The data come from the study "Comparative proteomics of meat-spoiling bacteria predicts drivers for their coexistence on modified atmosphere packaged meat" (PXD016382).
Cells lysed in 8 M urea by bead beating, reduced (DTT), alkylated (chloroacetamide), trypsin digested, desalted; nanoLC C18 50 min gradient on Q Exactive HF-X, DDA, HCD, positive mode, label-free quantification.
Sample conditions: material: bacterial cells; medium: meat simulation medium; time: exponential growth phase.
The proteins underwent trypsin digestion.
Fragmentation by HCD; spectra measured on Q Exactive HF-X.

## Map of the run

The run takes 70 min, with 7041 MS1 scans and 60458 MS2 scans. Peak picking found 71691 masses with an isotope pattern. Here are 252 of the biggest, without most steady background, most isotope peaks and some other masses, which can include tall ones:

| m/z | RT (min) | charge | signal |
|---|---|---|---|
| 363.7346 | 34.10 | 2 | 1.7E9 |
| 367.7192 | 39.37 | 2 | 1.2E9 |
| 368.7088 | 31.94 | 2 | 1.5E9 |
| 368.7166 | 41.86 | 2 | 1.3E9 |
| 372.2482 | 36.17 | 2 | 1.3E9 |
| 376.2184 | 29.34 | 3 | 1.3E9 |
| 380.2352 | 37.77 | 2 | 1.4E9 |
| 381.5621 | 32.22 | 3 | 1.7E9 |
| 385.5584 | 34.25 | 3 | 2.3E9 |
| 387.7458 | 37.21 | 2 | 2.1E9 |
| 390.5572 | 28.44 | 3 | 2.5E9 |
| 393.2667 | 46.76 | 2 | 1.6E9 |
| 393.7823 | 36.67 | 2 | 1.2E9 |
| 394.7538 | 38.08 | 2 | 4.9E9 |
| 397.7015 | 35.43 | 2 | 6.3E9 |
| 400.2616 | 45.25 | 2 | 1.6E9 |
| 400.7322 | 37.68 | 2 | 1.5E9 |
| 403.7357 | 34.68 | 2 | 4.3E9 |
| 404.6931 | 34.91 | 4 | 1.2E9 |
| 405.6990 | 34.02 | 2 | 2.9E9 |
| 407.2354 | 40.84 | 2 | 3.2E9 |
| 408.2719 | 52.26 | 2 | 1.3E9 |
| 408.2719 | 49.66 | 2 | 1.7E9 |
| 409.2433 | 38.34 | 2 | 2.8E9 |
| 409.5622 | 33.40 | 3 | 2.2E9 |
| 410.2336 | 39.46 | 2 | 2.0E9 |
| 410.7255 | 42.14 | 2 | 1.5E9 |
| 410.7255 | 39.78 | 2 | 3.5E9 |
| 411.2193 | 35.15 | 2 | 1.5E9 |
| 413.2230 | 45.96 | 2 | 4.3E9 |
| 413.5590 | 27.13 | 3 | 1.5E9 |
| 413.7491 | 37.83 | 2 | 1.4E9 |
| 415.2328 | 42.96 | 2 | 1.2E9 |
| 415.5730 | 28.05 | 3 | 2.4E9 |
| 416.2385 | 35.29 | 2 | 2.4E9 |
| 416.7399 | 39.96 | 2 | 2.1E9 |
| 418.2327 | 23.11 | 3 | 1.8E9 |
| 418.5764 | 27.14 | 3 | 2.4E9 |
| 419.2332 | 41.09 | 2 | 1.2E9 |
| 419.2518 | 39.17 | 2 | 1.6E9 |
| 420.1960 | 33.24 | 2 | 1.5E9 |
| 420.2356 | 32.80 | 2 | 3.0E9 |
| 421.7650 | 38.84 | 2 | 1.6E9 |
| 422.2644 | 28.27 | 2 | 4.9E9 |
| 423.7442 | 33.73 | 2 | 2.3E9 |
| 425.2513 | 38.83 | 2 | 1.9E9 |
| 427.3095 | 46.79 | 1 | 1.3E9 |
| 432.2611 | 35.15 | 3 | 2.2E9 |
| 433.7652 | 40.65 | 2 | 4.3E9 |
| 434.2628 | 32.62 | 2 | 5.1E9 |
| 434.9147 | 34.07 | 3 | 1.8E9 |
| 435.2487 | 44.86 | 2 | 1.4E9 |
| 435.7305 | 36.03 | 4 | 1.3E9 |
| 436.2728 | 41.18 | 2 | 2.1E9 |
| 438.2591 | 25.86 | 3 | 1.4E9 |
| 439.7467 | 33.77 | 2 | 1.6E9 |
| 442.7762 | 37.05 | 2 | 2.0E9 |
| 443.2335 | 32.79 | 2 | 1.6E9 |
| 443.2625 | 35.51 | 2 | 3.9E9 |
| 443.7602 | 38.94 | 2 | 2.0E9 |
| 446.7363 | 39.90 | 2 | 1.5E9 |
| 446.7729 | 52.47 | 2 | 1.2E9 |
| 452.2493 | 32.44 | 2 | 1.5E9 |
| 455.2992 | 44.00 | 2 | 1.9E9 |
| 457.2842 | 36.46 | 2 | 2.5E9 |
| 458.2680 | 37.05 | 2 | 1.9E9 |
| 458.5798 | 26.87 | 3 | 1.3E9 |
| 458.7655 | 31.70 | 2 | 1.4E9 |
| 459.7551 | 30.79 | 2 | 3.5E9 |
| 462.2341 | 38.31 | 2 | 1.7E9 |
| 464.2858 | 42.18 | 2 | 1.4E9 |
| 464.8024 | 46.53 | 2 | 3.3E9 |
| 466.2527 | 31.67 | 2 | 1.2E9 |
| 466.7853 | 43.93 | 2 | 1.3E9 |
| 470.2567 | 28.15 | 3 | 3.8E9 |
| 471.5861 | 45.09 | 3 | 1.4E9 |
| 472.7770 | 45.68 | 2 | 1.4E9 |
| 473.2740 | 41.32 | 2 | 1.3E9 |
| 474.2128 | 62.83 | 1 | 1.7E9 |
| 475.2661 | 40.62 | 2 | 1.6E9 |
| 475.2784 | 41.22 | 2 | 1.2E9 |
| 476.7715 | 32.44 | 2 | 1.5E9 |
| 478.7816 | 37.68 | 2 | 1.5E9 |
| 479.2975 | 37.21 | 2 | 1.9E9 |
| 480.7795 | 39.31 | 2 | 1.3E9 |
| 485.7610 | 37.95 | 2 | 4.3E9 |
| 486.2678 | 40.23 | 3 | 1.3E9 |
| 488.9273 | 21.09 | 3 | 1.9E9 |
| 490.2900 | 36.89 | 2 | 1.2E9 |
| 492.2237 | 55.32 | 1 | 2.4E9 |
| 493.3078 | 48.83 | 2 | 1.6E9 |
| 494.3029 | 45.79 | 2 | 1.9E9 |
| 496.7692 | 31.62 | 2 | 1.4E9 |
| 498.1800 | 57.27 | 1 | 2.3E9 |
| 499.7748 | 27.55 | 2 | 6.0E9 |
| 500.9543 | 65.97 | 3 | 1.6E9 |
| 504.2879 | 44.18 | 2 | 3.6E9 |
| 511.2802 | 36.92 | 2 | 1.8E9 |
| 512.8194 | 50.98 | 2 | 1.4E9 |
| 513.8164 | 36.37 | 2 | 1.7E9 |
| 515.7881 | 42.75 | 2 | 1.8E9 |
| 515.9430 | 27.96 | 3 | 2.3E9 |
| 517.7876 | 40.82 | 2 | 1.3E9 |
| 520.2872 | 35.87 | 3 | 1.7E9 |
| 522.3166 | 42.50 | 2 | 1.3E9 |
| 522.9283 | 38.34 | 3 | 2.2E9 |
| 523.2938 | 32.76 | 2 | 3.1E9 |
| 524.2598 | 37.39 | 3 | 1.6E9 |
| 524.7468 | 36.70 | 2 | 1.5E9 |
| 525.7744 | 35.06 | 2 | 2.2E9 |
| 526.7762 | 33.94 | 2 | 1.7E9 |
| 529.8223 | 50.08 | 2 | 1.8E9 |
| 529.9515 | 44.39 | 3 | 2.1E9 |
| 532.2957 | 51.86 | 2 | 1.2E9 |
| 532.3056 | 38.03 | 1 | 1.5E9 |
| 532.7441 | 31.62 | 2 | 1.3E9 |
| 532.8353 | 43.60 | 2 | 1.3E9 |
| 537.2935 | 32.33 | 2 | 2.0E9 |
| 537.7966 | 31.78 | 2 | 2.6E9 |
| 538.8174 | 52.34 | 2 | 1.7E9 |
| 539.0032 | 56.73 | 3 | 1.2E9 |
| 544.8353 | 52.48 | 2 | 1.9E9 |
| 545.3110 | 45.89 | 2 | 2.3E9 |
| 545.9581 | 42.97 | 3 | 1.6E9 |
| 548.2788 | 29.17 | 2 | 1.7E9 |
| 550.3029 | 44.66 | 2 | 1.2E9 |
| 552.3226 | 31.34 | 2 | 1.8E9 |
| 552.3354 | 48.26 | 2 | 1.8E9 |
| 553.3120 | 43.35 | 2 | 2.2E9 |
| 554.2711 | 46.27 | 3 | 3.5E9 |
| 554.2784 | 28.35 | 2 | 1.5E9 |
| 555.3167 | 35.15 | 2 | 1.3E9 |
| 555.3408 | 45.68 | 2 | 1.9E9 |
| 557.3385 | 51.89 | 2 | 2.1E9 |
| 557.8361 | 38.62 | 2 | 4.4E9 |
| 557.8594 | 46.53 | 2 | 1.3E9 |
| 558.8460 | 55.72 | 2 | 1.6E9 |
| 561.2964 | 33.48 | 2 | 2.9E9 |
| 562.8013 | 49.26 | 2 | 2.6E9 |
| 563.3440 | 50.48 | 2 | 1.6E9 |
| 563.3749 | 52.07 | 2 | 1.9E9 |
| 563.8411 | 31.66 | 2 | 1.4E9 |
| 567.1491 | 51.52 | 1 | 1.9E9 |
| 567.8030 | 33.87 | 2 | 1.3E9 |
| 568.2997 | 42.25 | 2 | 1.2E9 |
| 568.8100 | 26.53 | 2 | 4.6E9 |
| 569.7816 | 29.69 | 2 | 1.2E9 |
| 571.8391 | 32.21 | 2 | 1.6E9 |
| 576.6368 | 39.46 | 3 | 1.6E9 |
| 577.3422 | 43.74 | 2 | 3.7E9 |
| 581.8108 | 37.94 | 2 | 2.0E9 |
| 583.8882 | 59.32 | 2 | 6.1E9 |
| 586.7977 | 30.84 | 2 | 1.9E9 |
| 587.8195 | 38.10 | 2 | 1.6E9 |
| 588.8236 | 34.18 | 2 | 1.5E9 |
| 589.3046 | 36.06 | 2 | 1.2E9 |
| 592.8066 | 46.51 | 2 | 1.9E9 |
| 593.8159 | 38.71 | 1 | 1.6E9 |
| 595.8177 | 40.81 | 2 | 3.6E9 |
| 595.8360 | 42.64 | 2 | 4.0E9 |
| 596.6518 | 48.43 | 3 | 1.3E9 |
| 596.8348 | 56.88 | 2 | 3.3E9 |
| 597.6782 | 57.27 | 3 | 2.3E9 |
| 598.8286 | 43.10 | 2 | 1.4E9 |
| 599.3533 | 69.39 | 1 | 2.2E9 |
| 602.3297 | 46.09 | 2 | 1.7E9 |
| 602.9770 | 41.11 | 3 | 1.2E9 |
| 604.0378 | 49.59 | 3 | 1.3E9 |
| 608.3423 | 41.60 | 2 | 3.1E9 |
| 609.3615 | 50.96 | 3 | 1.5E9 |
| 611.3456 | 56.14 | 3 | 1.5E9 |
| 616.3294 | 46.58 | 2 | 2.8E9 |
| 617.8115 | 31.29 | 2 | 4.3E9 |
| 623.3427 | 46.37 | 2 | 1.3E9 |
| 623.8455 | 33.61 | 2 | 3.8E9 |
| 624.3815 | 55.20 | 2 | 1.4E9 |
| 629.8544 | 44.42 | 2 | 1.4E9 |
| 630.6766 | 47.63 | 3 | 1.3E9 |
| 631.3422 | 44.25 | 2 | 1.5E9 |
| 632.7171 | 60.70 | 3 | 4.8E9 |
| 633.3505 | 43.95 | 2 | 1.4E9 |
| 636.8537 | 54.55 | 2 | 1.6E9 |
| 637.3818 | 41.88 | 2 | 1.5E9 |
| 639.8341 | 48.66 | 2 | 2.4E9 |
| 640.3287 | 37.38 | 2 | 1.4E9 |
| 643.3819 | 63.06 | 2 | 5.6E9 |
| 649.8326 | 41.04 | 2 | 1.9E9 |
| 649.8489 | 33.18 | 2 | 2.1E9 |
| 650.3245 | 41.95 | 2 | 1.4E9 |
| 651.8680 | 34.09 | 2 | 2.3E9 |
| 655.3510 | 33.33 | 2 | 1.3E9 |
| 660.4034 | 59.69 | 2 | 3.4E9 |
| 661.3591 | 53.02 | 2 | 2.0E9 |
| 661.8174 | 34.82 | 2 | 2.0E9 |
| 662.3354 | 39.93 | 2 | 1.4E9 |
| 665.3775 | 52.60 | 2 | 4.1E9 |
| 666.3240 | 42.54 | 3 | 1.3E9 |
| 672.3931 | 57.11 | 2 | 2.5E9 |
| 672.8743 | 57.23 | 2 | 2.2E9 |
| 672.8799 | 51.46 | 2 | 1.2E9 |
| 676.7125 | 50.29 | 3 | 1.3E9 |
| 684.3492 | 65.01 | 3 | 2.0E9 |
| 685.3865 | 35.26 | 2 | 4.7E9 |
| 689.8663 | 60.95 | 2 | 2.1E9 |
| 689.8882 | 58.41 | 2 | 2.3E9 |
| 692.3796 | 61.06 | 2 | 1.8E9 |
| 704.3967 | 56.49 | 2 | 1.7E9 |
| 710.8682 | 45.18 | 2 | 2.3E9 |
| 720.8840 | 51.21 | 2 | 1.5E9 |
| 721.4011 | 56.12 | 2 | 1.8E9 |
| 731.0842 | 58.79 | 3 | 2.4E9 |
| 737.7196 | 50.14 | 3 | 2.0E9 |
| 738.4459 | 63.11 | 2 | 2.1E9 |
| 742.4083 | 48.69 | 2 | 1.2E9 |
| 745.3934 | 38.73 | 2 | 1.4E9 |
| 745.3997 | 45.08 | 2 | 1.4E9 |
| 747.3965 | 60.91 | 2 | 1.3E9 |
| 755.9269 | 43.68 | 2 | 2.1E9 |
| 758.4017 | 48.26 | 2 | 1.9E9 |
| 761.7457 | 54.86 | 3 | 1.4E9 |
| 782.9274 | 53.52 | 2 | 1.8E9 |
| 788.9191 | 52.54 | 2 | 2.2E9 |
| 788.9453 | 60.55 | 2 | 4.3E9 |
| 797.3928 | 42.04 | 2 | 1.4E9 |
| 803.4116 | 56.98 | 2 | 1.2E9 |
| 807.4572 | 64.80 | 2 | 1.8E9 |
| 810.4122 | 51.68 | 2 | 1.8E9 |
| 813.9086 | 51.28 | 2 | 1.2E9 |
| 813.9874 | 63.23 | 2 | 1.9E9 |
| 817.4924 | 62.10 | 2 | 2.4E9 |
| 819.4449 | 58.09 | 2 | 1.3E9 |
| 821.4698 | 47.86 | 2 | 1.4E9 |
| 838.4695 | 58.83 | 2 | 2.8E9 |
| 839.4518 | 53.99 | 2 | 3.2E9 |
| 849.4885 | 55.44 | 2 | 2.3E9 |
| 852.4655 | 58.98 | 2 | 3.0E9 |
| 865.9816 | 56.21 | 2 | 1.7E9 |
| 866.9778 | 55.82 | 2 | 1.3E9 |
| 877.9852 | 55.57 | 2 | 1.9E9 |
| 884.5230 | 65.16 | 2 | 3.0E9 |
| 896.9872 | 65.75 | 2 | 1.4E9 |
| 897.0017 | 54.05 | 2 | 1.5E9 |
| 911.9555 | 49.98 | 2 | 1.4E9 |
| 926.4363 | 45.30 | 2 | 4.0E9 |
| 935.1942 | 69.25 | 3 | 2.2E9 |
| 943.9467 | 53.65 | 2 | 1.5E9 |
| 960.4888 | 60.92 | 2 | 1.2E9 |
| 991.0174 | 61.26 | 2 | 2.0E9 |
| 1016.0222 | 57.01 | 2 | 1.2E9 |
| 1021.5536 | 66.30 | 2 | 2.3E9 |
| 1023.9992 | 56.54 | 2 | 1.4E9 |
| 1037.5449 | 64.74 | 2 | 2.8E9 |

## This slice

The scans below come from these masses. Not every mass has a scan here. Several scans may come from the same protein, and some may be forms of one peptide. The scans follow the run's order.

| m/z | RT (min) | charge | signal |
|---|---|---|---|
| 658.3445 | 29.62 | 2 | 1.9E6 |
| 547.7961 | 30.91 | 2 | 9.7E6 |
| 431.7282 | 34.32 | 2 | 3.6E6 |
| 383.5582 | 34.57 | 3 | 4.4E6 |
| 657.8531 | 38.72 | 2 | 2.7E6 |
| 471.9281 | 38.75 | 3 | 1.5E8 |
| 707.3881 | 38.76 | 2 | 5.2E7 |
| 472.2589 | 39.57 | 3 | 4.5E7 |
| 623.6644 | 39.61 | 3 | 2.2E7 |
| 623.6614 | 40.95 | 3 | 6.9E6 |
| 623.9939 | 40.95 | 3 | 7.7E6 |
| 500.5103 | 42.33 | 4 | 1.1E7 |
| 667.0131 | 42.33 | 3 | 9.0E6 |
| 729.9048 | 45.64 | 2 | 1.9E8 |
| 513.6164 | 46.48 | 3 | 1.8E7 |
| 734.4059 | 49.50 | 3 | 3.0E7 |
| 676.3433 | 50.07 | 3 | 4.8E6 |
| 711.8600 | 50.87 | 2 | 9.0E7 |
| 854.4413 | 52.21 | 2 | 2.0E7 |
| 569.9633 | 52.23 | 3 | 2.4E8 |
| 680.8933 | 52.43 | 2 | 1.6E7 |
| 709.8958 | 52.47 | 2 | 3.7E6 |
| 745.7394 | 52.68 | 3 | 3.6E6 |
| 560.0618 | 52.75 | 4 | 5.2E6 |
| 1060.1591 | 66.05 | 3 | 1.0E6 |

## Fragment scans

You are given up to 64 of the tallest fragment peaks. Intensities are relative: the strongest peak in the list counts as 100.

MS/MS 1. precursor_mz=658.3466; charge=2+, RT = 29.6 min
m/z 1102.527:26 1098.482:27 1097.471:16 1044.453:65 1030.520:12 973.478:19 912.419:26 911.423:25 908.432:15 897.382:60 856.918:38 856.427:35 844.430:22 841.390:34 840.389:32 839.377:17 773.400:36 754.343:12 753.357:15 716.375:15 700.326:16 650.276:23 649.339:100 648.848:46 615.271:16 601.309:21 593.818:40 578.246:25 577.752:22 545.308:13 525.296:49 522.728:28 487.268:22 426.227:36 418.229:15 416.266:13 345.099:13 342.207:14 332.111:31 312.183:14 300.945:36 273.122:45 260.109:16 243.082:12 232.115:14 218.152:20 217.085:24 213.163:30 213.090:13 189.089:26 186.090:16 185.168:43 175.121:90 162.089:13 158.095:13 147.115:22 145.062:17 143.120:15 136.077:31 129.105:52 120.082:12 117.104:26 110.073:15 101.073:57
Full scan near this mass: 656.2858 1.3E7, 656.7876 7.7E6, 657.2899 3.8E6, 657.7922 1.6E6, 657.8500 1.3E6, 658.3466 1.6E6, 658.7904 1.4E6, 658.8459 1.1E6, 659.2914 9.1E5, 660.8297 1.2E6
Candidate sequences: no confident match

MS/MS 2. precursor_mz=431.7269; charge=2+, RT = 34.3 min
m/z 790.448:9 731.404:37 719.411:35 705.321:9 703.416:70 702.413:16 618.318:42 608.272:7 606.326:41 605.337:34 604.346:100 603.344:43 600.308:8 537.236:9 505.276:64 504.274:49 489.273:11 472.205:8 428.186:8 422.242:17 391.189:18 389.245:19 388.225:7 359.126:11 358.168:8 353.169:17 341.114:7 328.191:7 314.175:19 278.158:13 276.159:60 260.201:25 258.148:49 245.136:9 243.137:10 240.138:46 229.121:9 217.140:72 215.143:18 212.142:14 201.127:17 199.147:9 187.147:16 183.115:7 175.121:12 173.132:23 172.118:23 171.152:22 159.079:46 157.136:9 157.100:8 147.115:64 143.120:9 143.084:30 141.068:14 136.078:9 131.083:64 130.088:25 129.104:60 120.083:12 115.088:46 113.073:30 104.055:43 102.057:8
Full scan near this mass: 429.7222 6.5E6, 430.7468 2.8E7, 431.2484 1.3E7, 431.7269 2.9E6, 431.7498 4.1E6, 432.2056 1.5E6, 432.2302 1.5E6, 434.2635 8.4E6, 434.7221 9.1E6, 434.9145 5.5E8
Candidate sequences:
1. MLENDLK: confident
From: ATP-dependent DNA helicase RecQ (BTBSAS_110092, A0A1D2LUS6)
Fragment annotation: 147.115 (y1+) | 260.201 (y2+) | 489.273 (y4+) | 618.318 (y5+) | 731.404 (y6+) | 245.136 (b2+) | 129.104 (y1-H2O+) | 130.088 (y1-NH3+) | 600.308 (y5-H2O+) | 217.140 (a2+) | 341.114 (internal END-H2O) | 359.126 (internal END) | 102.057 (imm(E)) | 104.055 (imm(M))

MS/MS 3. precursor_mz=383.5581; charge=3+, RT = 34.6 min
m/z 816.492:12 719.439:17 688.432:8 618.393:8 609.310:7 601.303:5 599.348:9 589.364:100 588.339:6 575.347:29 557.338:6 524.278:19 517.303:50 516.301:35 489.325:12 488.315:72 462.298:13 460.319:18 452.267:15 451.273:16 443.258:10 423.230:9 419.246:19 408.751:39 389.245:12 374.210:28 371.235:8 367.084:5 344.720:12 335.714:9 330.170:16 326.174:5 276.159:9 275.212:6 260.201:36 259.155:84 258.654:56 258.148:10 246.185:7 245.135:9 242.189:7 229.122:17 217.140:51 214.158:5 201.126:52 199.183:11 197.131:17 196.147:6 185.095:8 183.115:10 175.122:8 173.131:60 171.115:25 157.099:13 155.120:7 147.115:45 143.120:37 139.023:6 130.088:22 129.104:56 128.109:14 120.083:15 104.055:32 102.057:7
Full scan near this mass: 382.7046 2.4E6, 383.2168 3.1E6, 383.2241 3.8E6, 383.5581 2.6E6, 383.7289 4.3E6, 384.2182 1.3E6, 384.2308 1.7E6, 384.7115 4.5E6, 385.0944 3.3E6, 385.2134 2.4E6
Candidate sequences:
1. EFAPIADRVK picked at isotope +3: likely
From: Nitroreductase domain-containing protein (CNY62_02820, A0A1D2LTW5), if the peptide is right
Fragment annotation: 517.303 (y4+) | 259.155 (y4++) | 588.339 (y5+)

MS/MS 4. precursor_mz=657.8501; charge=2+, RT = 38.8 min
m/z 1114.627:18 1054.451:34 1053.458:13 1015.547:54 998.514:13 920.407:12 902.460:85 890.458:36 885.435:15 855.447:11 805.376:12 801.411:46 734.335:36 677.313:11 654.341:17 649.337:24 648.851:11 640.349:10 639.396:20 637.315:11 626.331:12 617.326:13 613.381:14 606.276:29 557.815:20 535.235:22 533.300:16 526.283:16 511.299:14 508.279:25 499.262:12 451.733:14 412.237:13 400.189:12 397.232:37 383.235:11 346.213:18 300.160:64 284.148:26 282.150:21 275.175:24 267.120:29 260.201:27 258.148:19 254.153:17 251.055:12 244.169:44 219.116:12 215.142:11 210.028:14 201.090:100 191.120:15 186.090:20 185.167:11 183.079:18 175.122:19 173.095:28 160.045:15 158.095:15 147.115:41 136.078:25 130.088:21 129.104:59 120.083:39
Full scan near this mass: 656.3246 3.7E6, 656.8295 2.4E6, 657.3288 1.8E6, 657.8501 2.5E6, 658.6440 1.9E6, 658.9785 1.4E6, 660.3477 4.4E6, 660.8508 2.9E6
Candidate sequences:
1. EAVLTFQNHQK: confident
From: DNA-binding response regulator (BTBSAS_60094, A0A1D2KG87)
Fragment annotation: 147.115 (y1+) | 275.175 (y2+) | 412.237 (y3+) | 526.283 (y4+) | 654.341 (y5+) | 801.411 (y6+) | 902.460 (y7+) | 451.733 (y7++) | 1015.547 (y8+) | 508.279 (y8++) | 1114.627 (y9+) | 557.815 (y9++) | 201.090 (b2+) | 300.160 (b3+) | 129.104 (y1-H2O+) | 130.088 (y1-NH3+) | 258.148 (y2-NH3+) | 637.315 (y5-NH3+) | 885.435 (y7-NH3+) | 998.514 (y8-NH3+) | 183.079 (b2-H2O+) | 282.150 (b3-H2O+) | 173.095 (a2+) | 648.851 (precursor-H2O++) | 649.337 (precursor-NH3++) | 215.142 (internal LT) | 120.083 (imm(F))

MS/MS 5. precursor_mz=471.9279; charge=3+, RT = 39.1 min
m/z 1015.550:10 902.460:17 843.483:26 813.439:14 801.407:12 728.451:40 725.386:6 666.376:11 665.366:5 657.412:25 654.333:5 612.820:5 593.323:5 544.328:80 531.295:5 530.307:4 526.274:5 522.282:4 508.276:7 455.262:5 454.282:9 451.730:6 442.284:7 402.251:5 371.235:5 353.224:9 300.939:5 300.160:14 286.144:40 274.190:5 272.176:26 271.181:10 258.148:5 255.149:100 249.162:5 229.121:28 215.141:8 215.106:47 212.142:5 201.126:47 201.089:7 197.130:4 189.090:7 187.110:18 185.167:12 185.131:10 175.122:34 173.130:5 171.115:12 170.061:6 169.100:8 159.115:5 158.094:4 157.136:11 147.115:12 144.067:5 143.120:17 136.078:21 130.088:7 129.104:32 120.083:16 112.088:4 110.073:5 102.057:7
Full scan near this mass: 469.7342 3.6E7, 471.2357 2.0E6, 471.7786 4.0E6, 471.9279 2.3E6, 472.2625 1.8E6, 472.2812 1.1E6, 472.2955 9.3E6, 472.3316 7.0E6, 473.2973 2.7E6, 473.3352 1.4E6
Against scan 4, this peptide measures about 99.08 Da heavier. The two peak together, so the shorter may have broken off the longer in the ion source. The peaks in common include scan 4's y1+, y4+, y5+, y6+, y7+, y7++, y8+ and y8++. Shifted by that mass: scan 4's b2+ to 300.160 (b3+ here).
Candidate sequences:
1. VEAVLTFQNHQK: confident
From: DNA-binding response regulator (BTBSAS_60094, A0A1D2KG87)
Fragment annotation: 147.115 (y1+) | 526.274 (y4+) | 654.333 (y5+) | 801.407 (y6+) | 902.460 (y7+) | 451.730 (y7++) | 1015.550 (y8+) | 508.276 (y8++) | 593.323 (y10++) | 229.121 (b2+) | 300.160 (b3+) | 129.104 (y1-H2O+) | 130.088 (y1-NH3+) | 258.148 (y2-NH3+) | 201.126 (a2+) | 102.057 (imm(E)) | 110.073 (imm(H)) | 120.083 (imm(F))

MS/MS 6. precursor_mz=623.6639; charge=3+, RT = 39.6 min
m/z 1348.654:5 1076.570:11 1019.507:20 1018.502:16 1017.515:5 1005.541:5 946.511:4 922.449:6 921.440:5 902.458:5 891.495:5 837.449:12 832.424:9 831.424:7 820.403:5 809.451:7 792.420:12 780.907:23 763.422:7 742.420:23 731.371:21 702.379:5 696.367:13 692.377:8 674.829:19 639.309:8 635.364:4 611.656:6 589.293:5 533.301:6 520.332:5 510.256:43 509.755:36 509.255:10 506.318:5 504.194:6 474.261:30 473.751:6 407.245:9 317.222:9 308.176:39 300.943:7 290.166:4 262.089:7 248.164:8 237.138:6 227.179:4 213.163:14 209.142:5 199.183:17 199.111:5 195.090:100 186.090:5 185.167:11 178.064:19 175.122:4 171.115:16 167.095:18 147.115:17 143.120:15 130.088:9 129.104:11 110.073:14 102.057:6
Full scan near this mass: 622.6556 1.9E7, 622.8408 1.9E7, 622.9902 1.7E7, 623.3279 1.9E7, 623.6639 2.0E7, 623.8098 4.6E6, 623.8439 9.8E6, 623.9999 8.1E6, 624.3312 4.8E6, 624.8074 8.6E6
Candidate sequences:
1. GHIVLAGC[+57.0215]NHIYSEGLK picked at isotope +1: confident
From: DNA-binding response regulator (BTBSAS_60094, A0A1D2KG87)
Fragment annotation: 147.115 (y1+) | 317.222 (y3+) | 533.301 (y5+) | 696.367 (y6+) | 809.451 (y7+) | 946.511 (y8+) | 639.309 (y11++) | 1348.654 (y12+) | 674.829 (y12++) | 731.371 (y13++) | 780.907 (y14++) | 837.449 (y15++) | 195.090 (b2+) | 308.176 (b3+) | 407.245 (b4+) | 520.332 (b5+) | 129.104 (y1-H2O+) | 130.088 (y1-NH3+) | 792.420 (y7-NH3+) | 290.166 (b3-H2O+) | 167.095 (a2+) | 143.120 (internal GL-CO) | 171.115 (internal GL) | 185.167 (internal IV-CO) | 213.163 (internal IV) | 102.057 (imm(E)) | 110.073 (imm(H))

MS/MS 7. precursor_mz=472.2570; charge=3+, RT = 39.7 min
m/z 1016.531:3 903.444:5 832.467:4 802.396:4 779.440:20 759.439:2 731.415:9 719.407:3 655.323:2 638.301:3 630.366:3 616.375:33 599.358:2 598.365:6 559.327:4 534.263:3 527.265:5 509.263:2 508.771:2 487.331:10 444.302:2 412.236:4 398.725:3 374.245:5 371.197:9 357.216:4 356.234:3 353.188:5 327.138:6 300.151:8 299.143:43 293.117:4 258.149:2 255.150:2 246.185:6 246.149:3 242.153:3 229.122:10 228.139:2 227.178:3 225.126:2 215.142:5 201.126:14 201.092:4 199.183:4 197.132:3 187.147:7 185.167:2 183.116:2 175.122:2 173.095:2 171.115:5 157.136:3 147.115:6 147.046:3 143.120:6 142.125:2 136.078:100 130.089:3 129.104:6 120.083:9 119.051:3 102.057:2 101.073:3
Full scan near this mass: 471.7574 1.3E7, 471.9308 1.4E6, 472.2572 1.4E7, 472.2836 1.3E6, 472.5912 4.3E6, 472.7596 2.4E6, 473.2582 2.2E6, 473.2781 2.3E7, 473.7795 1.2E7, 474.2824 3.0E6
Against scan 5, the neutral mass is about 0.99 Da heavier. Shared peaks include that scan's b2+ and y1+. Shifted by that mass: scan 5's y4+ to 527.265, y5+ to 655.323, y6+ to 802.396, y7+ to 903.444, y8+ to 1016.531.
Candidate sequences:
1. VEAVLTFQN[+0.9840]HQK: confident
From: DNA-binding response regulator (BTBSAS_60094, A0A1D2KG87)
Fragment annotation: 147.115 (y1+) | 412.236 (y3+) | 527.265 (y4+) | 655.323 (y5+) | 802.396 (y6+) | 903.444 (y7+) | 1016.531 (y8+) | 508.771 (y8++) | 229.122 (b2+) | 129.104 (y1-H2O+) | 130.089 (y1-NH3+) | 258.149 (y2-NH3+) | 638.301 (y5-NH3+) | 201.126 (a2+) | 101.073 (imm(Q)) | 102.057 (imm(E)) | 120.083 (imm(F))

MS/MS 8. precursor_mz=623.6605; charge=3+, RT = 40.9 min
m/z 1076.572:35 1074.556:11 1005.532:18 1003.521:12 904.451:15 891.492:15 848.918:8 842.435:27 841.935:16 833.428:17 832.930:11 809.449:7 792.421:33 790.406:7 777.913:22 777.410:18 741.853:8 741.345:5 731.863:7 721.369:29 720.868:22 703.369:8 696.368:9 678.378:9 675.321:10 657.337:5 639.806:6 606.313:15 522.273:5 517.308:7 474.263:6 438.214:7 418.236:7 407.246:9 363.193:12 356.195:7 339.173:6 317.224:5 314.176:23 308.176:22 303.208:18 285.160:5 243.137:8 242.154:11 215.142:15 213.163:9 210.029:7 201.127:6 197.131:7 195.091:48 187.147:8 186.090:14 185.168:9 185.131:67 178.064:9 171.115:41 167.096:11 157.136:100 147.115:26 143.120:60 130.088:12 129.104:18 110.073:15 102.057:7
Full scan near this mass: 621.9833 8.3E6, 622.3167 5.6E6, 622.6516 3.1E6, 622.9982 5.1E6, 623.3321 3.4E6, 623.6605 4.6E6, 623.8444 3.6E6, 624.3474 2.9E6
Candidate sequences:
1. GHIVLAGC[+57.0215]N[+0.9840]HIYSEGLK: probable
From: DNA-binding response regulator (BTBSAS_60094, A0A1D2KG87)
Fragment annotation: 147.115 (y1+) | 317.224 (y3+) | 696.368 (y6+) | 809.449 (y7+) | 639.806 (y11++) | 675.321 (y12++) | 731.863 (y13++) | 195.091 (b2+) | 308.176 (b3+) | 407.246 (b4+) | 129.104 (y1-H2O+) | 130.088 (y1-NH3+) | 792.421 (y7-NH3+) | 522.273 (y9-H2O++) | 167.096 (a2+) | 242.154 (internal LAG) | 102.057 (imm(E)) | 110.073 (imm(H))

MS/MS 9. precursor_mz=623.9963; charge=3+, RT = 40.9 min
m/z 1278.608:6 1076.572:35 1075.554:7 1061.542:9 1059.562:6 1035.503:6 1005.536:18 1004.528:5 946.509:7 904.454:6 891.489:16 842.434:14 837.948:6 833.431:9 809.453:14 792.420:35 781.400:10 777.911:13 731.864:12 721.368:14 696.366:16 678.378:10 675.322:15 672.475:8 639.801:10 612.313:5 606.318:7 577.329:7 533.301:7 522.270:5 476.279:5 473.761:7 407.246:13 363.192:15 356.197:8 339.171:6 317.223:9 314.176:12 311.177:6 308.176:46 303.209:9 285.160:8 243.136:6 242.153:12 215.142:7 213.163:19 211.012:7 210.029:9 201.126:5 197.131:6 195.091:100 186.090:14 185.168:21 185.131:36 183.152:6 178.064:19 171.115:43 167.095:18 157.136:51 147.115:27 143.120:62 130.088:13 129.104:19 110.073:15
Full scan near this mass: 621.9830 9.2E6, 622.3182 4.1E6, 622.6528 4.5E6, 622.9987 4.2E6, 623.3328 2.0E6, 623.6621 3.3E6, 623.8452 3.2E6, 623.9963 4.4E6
Candidate sequences:
1. GHIVLAGC[+57.0215]N[+0.9840]HIYSEGLK picked at isotope +1: probable
From: DNA-binding response regulator (BTBSAS_60094, A0A1D2KG87)
Fragment annotation: 147.115 (y1+) | 317.223 (y3+) | 533.301 (y5+) | 696.366 (y6+) | 809.453 (y7+) | 946.509 (y8+) | 473.761 (y8++) | 1061.542 (y9+) | 1278.608 (y11+) | 639.801 (y11++) | 675.322 (y12++) | 731.864 (y13++) | 781.400 (y14++) | 837.948 (y15++) | 195.091 (b2+) | 308.176 (b3+) | 407.246 (b4+) | 129.104 (y1-H2O+) | 130.088 (y1-NH3+) | 792.420 (y7-NH3+) | 522.270 (y9-H2O++) | 167.095 (a2+) | 242.153 (internal LAG) | 110.073 (imm(H))

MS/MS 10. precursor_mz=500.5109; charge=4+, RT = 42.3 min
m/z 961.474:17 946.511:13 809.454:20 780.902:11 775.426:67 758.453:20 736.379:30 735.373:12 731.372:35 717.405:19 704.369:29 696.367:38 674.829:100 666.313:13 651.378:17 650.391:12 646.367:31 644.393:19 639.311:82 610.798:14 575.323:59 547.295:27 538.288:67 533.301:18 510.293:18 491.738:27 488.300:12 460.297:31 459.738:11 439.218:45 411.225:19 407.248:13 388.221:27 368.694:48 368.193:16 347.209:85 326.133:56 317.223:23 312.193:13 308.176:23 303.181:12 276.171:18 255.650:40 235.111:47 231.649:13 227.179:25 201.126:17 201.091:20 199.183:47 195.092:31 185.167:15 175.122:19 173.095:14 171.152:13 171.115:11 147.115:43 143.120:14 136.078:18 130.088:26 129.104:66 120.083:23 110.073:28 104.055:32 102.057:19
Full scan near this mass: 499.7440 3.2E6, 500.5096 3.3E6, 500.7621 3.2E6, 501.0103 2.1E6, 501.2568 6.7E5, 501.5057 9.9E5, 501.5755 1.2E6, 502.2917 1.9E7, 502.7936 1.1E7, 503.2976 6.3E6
Compared with scan 8, the neutral mass is about 130.05 Da heavier. The peaks in common include scan 8's y1+, y3+, y6+ and y7+.
Candidate sequences:
1. MGHIVLAGC[+57.0215]NHIYSEGLK: confident
From: DNA-binding response regulator (BTBSAS_60094, A0A1D2KG87)
Fragment annotation: 147.115 (y1+) | 317.223 (y3+) | 533.301 (y5+) | 696.367 (y6+) | 809.454 (y7+) | 946.511 (y8+) | 610.798 (y10++) | 639.311 (y11++) | 674.829 (y12++) | 731.372 (y13++) | 780.902 (y14++) | 326.133 (b3+) | 439.218 (b4+) | 538.288 (b5+) | 651.378 (b6+) | 129.104 (y1-H2O+) | 130.088 (y1-NH3+) | 666.313 (y12-NH3++) | 411.225 (a4+) | 510.293 (a5+) | 308.176 (internal GHI) | 407.248 (internal GHIV) | 102.057 (imm(E)) | 104.055 (imm(M)) | 110.073 (imm(H)) | 136.078 (imm(Y))

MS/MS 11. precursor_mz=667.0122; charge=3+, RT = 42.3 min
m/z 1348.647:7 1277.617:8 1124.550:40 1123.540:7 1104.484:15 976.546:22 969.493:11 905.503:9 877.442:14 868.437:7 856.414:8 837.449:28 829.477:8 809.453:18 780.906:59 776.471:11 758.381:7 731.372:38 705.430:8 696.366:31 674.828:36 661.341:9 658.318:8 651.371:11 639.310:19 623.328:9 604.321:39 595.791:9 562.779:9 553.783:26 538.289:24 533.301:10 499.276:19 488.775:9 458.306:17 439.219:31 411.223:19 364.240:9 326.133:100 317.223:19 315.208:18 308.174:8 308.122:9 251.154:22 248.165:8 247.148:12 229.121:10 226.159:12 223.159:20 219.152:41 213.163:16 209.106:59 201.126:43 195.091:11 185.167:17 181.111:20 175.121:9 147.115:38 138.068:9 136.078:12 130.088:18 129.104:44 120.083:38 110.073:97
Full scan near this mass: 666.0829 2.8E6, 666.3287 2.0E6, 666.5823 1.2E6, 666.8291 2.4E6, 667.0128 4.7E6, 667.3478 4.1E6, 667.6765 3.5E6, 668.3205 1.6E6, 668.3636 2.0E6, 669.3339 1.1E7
Same neutral mass as scan 10, in a different charge state and at about the same time. The peaks in common include that scan's y3+, y5+, y6+, y7+, y11++, y12++, y13++ and y14++.
Candidate sequences:
1. MGHIVLAGC[+57.0215]NHIYSEGLK: confident
From: DNA-binding response regulator (BTBSAS_60094, A0A1D2KG87)
Fragment annotation: 147.115 (y1+) | 317.223 (y3+) | 533.301 (y5+) | 696.366 (y6+) | 809.453 (y7+) | 1277.617 (y11+) | 639.310 (y11++) | 1348.647 (y12+) | 674.828 (y12++) | 731.372 (y13++) | 780.906 (y14++) | 837.449 (y15++) | 604.321 (y16+++) | 623.328 (y17+++) | 326.133 (b3+) | 439.219 (b4+) | 538.289 (b5+) | 651.371 (b6+) | 595.791 (b11++) | 129.104 (y1-H2O+) | 130.088 (y1-NH3+) | 308.122 (b3-H2O+) | 411.223 (a4+) | 661.341 (precursor-NH3+++) | 185.167 (internal IV-CO) | 195.091 (internal GH) | 213.163 (internal IV) | 223.159 (internal HI-CO) | 251.154 (internal HI) | 308.174 (internal GHI) | 110.073 (imm(H)) | 136.078 (imm(Y))

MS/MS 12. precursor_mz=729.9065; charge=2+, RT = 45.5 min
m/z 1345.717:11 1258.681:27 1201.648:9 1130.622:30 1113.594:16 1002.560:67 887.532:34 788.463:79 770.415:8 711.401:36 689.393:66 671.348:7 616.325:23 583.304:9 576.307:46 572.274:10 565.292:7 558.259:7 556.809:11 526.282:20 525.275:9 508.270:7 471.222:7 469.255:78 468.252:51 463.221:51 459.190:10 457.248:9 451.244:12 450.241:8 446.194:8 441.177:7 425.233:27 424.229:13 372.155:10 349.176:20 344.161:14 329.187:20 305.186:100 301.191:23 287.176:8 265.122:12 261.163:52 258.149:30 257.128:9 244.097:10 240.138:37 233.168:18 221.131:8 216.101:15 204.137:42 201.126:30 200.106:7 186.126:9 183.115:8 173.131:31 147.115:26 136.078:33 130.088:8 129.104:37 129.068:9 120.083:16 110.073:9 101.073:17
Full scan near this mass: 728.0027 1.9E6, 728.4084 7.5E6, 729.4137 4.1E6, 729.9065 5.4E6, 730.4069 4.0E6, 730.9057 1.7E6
Candidate sequences:
1. LSGAQDVVLLNSDK: confident
From: DNA-binding response regulator (BTBSAS_60094, A0A1D2KG87)
Fragment annotation: 147.115 (y1+) | 349.176 (y3+) | 463.221 (y4+) | 576.307 (y5+) | 689.393 (y6+) | 788.463 (y7+) | 887.532 (y8+) | 1002.560 (y9+) | 1130.622 (y10+) | 1258.681 (y12+) | 1345.717 (y13+) | 201.126 (b2+) | 258.149 (b3+) | 329.187 (b4+) | 457.248 (b5+) | 572.274 (b6+) | 671.348 (b7+) | 770.415 (b8+) | 129.104 (y1-H2O+) | 130.088 (y1-NH3+) | 446.194 (y4-NH3+) | 1113.594 (y10-NH3+) | 556.809 (y10-H2O++) | 183.115 (b2-H2O+) | 240.138 (b3-H2O+) | 173.131 (a2+) | 301.191 (a4+) | 129.068 (internal GA) | 200.106 (internal AQ) | 216.101 (internal SGA) | 244.097 (internal QD) | 257.128 (internal GAQ) | 344.161 (internal SGAQ) | 372.155 (internal GAQD) | 101.073 (imm(Q))

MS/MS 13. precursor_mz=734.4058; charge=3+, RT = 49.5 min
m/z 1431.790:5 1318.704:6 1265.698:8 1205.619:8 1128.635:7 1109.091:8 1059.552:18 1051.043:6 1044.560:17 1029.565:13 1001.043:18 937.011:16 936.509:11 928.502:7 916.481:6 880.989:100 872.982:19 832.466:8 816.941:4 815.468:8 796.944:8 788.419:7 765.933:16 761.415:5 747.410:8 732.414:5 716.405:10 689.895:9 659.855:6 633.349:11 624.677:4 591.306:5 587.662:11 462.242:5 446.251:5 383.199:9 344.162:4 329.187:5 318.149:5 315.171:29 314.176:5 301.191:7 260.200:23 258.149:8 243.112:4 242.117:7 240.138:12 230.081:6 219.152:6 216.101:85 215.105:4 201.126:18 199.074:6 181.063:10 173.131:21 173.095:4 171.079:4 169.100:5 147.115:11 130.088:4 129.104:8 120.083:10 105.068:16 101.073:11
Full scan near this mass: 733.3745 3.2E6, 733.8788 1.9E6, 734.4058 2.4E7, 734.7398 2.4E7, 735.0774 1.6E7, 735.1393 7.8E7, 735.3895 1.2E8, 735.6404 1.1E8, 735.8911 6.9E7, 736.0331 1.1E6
Relative to scan 12, the neutral mass is about 742.40 Da heavier. Shared peaks include that scan's b2+, b3+, b4+ and y1+. Moved by the same mass: scan 12's y4+ to 1205.619 (y11+ here), y5+ to 1318.704 (y12+ here), y6+ to 1431.790 (y13+ here).
Candidate sequences:
1. LSGAQDVVLLNSDKGISEDIK: confident
From: DNA-binding response regulator (BTBSAS_60094, A0A1D2KG87)
Fragment annotation: 147.115 (y1+) | 260.200 (y2+) | 591.306 (y5+) | 761.415 (y7+) | 1205.619 (y11+) | 1318.704 (y12+) | 659.855 (y12++) | 1431.790 (y13+) | 716.405 (y13++) | 765.933 (y14++) | 815.468 (y15++) | 872.982 (y16++) | 937.011 (y17++) | 1001.043 (y19++) | 1044.560 (y20++) | 201.126 (b2+) | 258.149 (b3+) | 329.187 (b4+) | 129.104 (y1-H2O+) | 130.088 (y1-NH3+) | 928.502 (y17-NH3++) | 240.138 (b3-H2O+) | 796.944 (b16-H2O++) | 173.131 (a2+) | 301.191 (a4+) | 314.176 (internal DVV) | 344.162 (internal SGAQ) | 101.073 (imm(Q))
Likely interfering peptide: SQVFSTAVDNQPAVDIHVLQGERPMAK, charge 4, m/z 735.14; its peaks: 216.101 (b2+) | 315.171 (b3+) | 446.251 (y4+) | 462.242 (b4+) | 788.419 (y7+) | 916.481 (y8+) | 1029.565 (y9+) | 1128.635 (y10+) | 1265.698 (y11+)

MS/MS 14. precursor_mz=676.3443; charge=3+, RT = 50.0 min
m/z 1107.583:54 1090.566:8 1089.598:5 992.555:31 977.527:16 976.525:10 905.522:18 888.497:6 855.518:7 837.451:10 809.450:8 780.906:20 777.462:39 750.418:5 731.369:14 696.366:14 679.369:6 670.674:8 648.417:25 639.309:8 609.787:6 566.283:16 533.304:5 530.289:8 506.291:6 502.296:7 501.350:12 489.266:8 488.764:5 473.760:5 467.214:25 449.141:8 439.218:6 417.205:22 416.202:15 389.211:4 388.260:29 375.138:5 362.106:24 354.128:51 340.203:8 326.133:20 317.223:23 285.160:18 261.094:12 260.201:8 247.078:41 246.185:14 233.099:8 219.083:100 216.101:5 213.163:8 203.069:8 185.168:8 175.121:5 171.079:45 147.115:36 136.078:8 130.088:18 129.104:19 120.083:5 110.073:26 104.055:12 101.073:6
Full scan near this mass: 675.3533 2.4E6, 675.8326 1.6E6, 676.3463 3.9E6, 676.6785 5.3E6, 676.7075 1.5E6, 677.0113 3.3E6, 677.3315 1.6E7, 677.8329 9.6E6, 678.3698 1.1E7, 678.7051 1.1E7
Against scan 11, this peptide measures about 28.00 Da heavier. Shared peaks include that scan's y3+, y5+, y6+, y7+, y11++, y13++, y14++ and y15++. Shifted by that mass, divided by the ion's charge: that scan's b3+ to 354.128, b4+ to 467.214, b5+ to 566.283, b6+ to 679.369, b11++ to 609.787.
Candidate sequences:
1. [+27.9949]-MGHIVLAGC[+57.0215]NHIYSEGLK: likely
From: DNA-binding response regulator (BTBSAS_60094, A0A1D2KG87), if the peptide is right
Fragment annotation: 147.115 (y1+) | 260.201 (y2+) | 317.223 (y3+) | 533.304 (y5+) | 696.366 (y6+) | 809.450 (y7+) | 473.760 (y8++) | 639.309 (y11++) | 731.369 (y13++) | 780.906 (y14++) | 837.451 (y15++) | 354.128 (b3+) | 467.214 (b4+) | 566.283 (b5+) | 679.369 (b6+) | 609.787 (b11++) | 129.104 (y1-H2O+) | 130.088 (y1-NH3+) | 326.133 (a3+) | 439.218 (a4+) | 104.055 (imm(M)) | 110.073 (imm(H)) | 136.078 (imm(Y))

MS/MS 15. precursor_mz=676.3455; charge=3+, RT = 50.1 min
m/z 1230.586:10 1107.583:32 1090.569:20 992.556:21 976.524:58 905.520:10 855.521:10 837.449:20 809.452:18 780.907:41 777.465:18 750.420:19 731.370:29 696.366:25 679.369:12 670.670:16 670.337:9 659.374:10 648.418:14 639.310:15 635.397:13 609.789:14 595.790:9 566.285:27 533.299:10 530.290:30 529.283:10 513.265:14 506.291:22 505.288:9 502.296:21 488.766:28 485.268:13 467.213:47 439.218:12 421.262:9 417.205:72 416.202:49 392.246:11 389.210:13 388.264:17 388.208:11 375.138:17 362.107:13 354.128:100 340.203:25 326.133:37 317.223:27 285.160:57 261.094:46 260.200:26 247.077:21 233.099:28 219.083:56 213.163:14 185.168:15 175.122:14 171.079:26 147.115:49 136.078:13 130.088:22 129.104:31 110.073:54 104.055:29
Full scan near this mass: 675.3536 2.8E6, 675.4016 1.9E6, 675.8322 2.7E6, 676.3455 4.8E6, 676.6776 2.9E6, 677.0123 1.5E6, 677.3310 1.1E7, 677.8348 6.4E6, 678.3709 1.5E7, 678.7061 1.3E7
Against scan 11, the neutral mass is about 28.00 Da heavier. The peaks in common include that scan's y3+, y5+, y6+, y7+, y11++, y13++, y14++ and y15++. Shifted by that mass, divided by the ion's charge: that scan's b3+ to 354.128, b4+ to 467.213, b5+ to 566.285, b6+ to 679.369, b11++ to 609.789.
Candidate sequences:
1. [+27.9949]-MGHIVLAGC[+57.0215]NHIYSEGLK: probable
From: DNA-binding response regulator (BTBSAS_60094, A0A1D2KG87)
Fragment annotation: 147.115 (y1+) | 260.200 (y2+) | 317.223 (y3+) | 533.299 (y5+) | 696.366 (y6+) | 809.452 (y7+) | 639.310 (y11++) | 731.370 (y13++) | 780.907 (y14++) | 837.449 (y15++) | 354.128 (b3+) | 467.213 (b4+) | 566.285 (b5+) | 679.369 (b6+) | 609.789 (b11++) | 129.104 (y1-H2O+) | 130.088 (y1-NH3+) | 326.133 (a3+) | 439.218 (a4+) | 670.337 (precursor-H2O+++) | 670.670 (precursor-NH3+++) | 185.168 (internal IV-CO) | 213.163 (internal IV) | 104.055 (imm(M)) | 110.073 (imm(H)) | 136.078 (imm(Y))

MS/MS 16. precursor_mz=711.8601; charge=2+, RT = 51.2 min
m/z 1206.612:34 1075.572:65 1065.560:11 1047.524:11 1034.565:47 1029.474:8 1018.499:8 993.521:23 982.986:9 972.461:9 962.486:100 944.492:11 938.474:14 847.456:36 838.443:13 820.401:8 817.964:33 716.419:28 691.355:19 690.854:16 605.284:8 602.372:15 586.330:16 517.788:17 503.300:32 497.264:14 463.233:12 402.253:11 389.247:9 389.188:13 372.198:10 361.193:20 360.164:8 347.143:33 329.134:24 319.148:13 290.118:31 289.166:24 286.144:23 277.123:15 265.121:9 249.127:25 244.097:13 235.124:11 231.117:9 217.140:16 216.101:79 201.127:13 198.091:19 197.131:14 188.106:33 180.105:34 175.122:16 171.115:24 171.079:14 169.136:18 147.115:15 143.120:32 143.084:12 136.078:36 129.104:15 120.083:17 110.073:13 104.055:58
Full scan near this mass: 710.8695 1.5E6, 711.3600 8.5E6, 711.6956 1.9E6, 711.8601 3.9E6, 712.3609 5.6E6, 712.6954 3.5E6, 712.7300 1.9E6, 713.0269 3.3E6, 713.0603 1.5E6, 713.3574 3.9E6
Candidate sequences: unknown

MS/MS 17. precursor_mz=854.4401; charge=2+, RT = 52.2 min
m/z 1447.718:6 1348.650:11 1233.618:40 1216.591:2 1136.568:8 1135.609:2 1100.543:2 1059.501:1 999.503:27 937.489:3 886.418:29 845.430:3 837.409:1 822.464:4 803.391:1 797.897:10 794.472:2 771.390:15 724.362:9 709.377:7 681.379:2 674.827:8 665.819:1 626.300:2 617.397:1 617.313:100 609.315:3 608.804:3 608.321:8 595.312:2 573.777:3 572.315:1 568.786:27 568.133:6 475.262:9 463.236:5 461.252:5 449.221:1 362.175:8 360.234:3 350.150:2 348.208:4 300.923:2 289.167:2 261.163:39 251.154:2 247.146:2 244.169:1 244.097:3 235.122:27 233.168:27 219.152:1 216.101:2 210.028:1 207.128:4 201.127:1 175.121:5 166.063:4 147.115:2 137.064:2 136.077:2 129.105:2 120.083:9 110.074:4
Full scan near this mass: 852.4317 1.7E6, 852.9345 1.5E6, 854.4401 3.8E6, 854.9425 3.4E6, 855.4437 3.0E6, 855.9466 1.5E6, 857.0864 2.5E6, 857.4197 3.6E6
Candidate sequences:
1. IFVDPHIDYFTANR: confident
From: DNA-binding response regulator (BTBSAS_60094, A0A1D2KG87)
Fragment annotation: 175.121 (y1+) | 289.167 (y2+) | 461.252 (y4+) | 608.321 (y5+) | 771.390 (y6+) | 886.418 (y7+) | 999.503 (y8+) | 1136.568 (y9+) | 568.786 (y9++) | 1233.618 (y10+) | 617.313 (y10++) | 674.827 (y11++) | 1447.718 (y12+) | 724.362 (y12++) | 797.897 (y13++) | 261.163 (b2+) | 360.234 (b3+) | 475.262 (b4+) | 572.315 (b5+) | 709.377 (b6+) | 822.464 (b7+) | 937.489 (b8+) | 1216.591 (y10-NH3+) | 608.804 (y10-NH3++) | 665.819 (y11-H2O++) | 233.168 (a2+) | 681.379 (a6+) | 794.472 (a7+) | 845.430 (precursor-H2O++) | 207.128 (internal PH-CO) | 219.152 (internal FV-CO) | 235.122 (internal PH) | 247.146 (internal FV) | 251.154 (internal HI) | 348.208 (internal PHI) | 350.150 (internal DPH) | 362.175 (internal FVD) | 449.221 (internal VDPH) | 463.236 (internal DPHI) | 626.300 (internal PHIDY) | 110.074 (imm(H)) | 120.083 (imm(F)) | 136.077 (imm(Y))

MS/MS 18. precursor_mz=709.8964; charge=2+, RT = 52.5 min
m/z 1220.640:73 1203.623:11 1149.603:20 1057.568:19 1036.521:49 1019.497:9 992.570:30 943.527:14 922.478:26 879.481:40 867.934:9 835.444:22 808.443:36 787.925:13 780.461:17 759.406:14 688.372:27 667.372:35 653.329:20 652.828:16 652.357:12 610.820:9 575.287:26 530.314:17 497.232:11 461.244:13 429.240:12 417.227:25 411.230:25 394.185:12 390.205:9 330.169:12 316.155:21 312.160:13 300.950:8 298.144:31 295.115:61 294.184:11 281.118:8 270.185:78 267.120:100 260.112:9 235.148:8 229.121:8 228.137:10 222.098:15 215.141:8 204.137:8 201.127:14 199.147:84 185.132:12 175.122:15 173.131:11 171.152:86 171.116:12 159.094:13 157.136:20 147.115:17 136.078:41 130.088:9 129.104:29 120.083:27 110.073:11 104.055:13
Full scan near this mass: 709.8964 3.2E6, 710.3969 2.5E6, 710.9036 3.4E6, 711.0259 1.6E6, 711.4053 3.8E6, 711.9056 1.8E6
Candidate sequences:
1. VVALNSFLNANEK: confident
From: ATP-dependent DNA helicase RecQ (BTBSAS_110092, A0A1D2LUS6)
Fragment annotation: 147.115 (y1+) | 390.205 (y3+) | 461.244 (y4+) | 575.287 (y5+) | 688.372 (y6+) | 835.444 (y7+) | 922.478 (y8+) | 1036.521 (y9+) | 1149.603 (y10+) | 1220.640 (y11+) | 610.820 (y11++) | 199.147 (b2+) | 270.185 (b3+) | 129.104 (y1-H2O+) | 130.088 (y1-NH3+) | 1019.497 (y9-NH3+) | 1203.623 (y11-NH3+) | 171.152 (a2+) | 120.083 (imm(F))

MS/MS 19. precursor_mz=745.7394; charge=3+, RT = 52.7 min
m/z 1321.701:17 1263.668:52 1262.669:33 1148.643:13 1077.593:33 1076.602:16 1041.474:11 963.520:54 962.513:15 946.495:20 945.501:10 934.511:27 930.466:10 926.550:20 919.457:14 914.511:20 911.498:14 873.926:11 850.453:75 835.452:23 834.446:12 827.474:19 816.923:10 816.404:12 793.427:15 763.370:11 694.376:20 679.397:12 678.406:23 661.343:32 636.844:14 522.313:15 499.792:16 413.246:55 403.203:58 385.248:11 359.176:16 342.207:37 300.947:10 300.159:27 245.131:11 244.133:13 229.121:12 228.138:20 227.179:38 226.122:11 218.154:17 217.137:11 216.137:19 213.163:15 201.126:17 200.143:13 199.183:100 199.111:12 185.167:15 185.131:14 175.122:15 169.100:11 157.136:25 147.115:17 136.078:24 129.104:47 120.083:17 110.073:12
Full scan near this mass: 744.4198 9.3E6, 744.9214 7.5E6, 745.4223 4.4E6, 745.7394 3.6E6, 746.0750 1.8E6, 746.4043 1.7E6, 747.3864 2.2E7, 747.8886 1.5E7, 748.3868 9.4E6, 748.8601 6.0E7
Candidate sequences:
1. SKQVDKEVPFNIGDGVSFIR: probable
From: DUF2187 domain-containing protein (BTBSAS_100007, A0A1D2KIE5)
Fragment annotation: 175.122 (y1+) | 522.313 (y4+) | 678.406 (y6+) | 793.427 (y7+) | 850.453 (y8+) | 963.520 (y9+) | 1077.593 (y10+) | 1321.701 (y12+) | 661.343 (y12++) | 946.495 (y17++) | 216.137 (b2+) | 914.511 (b8+) | 636.844 (b11++) | 199.111 (b2-NH3+) | 226.122 (internal GVS-H2O) | 244.133 (internal GVS) | 359.176 (internal PFN) | 120.083 (imm(F))
Likely interfering peptide: IIDAIQTEC[+57.0215]LLAK, charge 2, m/z 744.42; its peaks: 147.115 (y1+) | 218.154 (y2+) | 227.179 (b2+) | 342.207 (b3+) | 413.246 (b4+) | 834.446 (y7+) | 962.513 (y8+)

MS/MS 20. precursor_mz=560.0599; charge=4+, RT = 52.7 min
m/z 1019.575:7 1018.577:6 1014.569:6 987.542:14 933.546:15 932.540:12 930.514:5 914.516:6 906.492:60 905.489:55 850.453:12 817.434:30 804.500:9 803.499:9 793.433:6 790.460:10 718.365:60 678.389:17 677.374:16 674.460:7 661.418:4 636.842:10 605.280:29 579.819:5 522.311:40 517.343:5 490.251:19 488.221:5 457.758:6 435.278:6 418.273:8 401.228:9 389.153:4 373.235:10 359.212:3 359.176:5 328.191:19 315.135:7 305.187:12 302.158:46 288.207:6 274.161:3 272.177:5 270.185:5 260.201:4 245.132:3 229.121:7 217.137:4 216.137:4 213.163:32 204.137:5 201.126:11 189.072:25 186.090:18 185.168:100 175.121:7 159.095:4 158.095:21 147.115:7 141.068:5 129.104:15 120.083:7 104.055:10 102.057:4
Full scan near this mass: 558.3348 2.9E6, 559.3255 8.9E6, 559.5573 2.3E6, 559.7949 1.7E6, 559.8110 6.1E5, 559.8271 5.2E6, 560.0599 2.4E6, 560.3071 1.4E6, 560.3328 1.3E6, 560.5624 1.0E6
Candidate sequences:
1. SKQVDKEVPFNIGDGVSFIR picked at isotope +2: confident
From: DUF2187 domain-containing protein (BTBSAS_100007, A0A1D2KIE5)
Fragment annotation: 175.121 (y1+) | 288.207 (y2+) | 435.278 (y3+) | 522.311 (y4+) | 793.433 (y7+) | 850.453 (y8+) | 216.137 (b2+) | 457.758 (b8++) | 579.819 (b10++) | 636.842 (b11++) | 158.095 (y1-NH3+) | 102.057 (imm(E)) | 120.083 (imm(F))

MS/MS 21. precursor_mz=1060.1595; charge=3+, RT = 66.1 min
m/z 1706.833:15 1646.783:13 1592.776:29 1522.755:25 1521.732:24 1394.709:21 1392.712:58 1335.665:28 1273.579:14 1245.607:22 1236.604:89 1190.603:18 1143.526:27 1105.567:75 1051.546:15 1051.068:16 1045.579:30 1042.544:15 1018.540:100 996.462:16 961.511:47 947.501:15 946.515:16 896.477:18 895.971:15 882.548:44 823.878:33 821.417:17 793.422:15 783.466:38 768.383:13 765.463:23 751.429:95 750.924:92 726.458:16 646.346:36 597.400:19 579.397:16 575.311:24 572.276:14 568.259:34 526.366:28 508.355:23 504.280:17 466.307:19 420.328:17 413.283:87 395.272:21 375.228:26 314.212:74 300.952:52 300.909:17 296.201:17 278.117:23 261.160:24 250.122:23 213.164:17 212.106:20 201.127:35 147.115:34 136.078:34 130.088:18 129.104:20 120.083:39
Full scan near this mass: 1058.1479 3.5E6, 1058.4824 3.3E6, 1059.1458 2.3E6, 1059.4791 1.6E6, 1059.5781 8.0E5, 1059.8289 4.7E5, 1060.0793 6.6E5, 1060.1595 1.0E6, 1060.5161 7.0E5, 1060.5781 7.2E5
Candidate sequences:
1. M[+15.9949]YDNSALIELFDTPNYEFNNTVC[+57.0215]NFK picked at isotope +3: possible
From: DUF2187 domain-containing protein (BTBSAS_100007, A0A1D2KIE5), if the peptide is right
Fragment annotation: 147.115 (y1+) | 568.259 (y4+) | 768.383 (y6+) | 996.462 (y8+) | 1143.526 (y9+) | 572.276 (y9++) | 823.878 (y13++) | 129.104 (y1-H2O+) | 130.088 (y1-NH3+) | 120.083 (imm(F)) | 136.078 (imm(Y))

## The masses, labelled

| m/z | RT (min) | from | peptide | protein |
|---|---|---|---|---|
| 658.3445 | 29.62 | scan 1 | unassigned | - |
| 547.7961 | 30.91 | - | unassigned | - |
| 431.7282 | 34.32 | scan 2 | MLENDLK | ATP-dependent DNA helicase RecQ (A0A1D2LUS6) |
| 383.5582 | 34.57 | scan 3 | EFAPIADRVK picked at isotope +3 (uncertain) | Nitroreductase domain-containing protein (A0A1D2LTW5), if the peptide is right |
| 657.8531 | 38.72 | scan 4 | EAVLTFQNHQK | DNA-binding response regulator (A0A1D2KG87) |
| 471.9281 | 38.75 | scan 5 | VEAVLTFQNHQK | DNA-binding response regulator (A0A1D2KG87) |
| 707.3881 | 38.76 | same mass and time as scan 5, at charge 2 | VEAVLTFQNHQK | DNA-binding response regulator (A0A1D2KG87) |
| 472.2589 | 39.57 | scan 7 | VEAVLTFQN[+0.9840]HQK | DNA-binding response regulator (A0A1D2KG87) |
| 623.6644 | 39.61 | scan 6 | GHIVLAGC[+57.0215]NHIYSEGLK picked at isotope +1 | DNA-binding response regulator (A0A1D2KG87) |
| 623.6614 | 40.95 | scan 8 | GHIVLAGC[+57.0215]N[+0.9840]HIYSEGLK | DNA-binding response regulator (A0A1D2KG87) |
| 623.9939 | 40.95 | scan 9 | GHIVLAGC[+57.0215]N[+0.9840]HIYSEGLK picked at isotope +1 | DNA-binding response regulator (A0A1D2KG87) |
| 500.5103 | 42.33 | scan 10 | MGHIVLAGC[+57.0215]NHIYSEGLK | DNA-binding response regulator (A0A1D2KG87) |
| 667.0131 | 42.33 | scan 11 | MGHIVLAGC[+57.0215]NHIYSEGLK | DNA-binding response regulator (A0A1D2KG87) |
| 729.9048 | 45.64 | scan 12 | LSGAQDVVLLNSDK | DNA-binding response regulator (A0A1D2KG87) |
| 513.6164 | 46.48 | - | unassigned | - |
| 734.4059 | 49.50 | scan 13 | LSGAQDVVLLNSDKGISEDIK | DNA-binding response regulator (A0A1D2KG87) |
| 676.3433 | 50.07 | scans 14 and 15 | [+27.9949]-MGHIVLAGC[+57.0215]NHIYSEGLK | DNA-binding response regulator (A0A1D2KG87) |
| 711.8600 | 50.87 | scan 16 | unassigned | - |
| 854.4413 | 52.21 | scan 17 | IFVDPHIDYFTANR | DNA-binding response regulator (A0A1D2KG87) |
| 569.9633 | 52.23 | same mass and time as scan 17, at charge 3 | IFVDPHIDYFTANR | DNA-binding response regulator (A0A1D2KG87) |
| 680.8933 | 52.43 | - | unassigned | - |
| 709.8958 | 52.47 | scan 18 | VVALNSFLNANEK | ATP-dependent DNA helicase RecQ (A0A1D2LUS6) |
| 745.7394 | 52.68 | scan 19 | SKQVDKEVPFNIGDGVSFIR | DUF2187 domain-containing protein (A0A1D2KIE5) |
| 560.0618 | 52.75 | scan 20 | SKQVDKEVPFNIGDGVSFIR picked at isotope +2 | DUF2187 domain-containing protein (A0A1D2KIE5) |
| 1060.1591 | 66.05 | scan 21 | M[+15.9949]YDNSALIELFDTPNYEFNNTVC[+57.0215]NFK picked at isotope +3 (uncertain) | DUF2187 domain-containing protein (A0A1D2KIE5), if the peptide is right |

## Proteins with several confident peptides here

- Scans 2 and 18: 2 peptides of ATP-dependent DNA helicase RecQ (BTBSAS_110092, A0A1D2LUS6). These scans cover residues 1-7 and 82-94 of its 476 residues.
- Scans 4, 5, 6, 7, 8, 9, 10, 11, 12, 13, 15 and 17: 7 peptides of DNA-binding response regulator (BTBSAS_60094, A0A1D2KG87). These scans cover residues 1-18, 42-62, 117-130 and 194-205 of its 207 residues. Scan 14 may belong here too.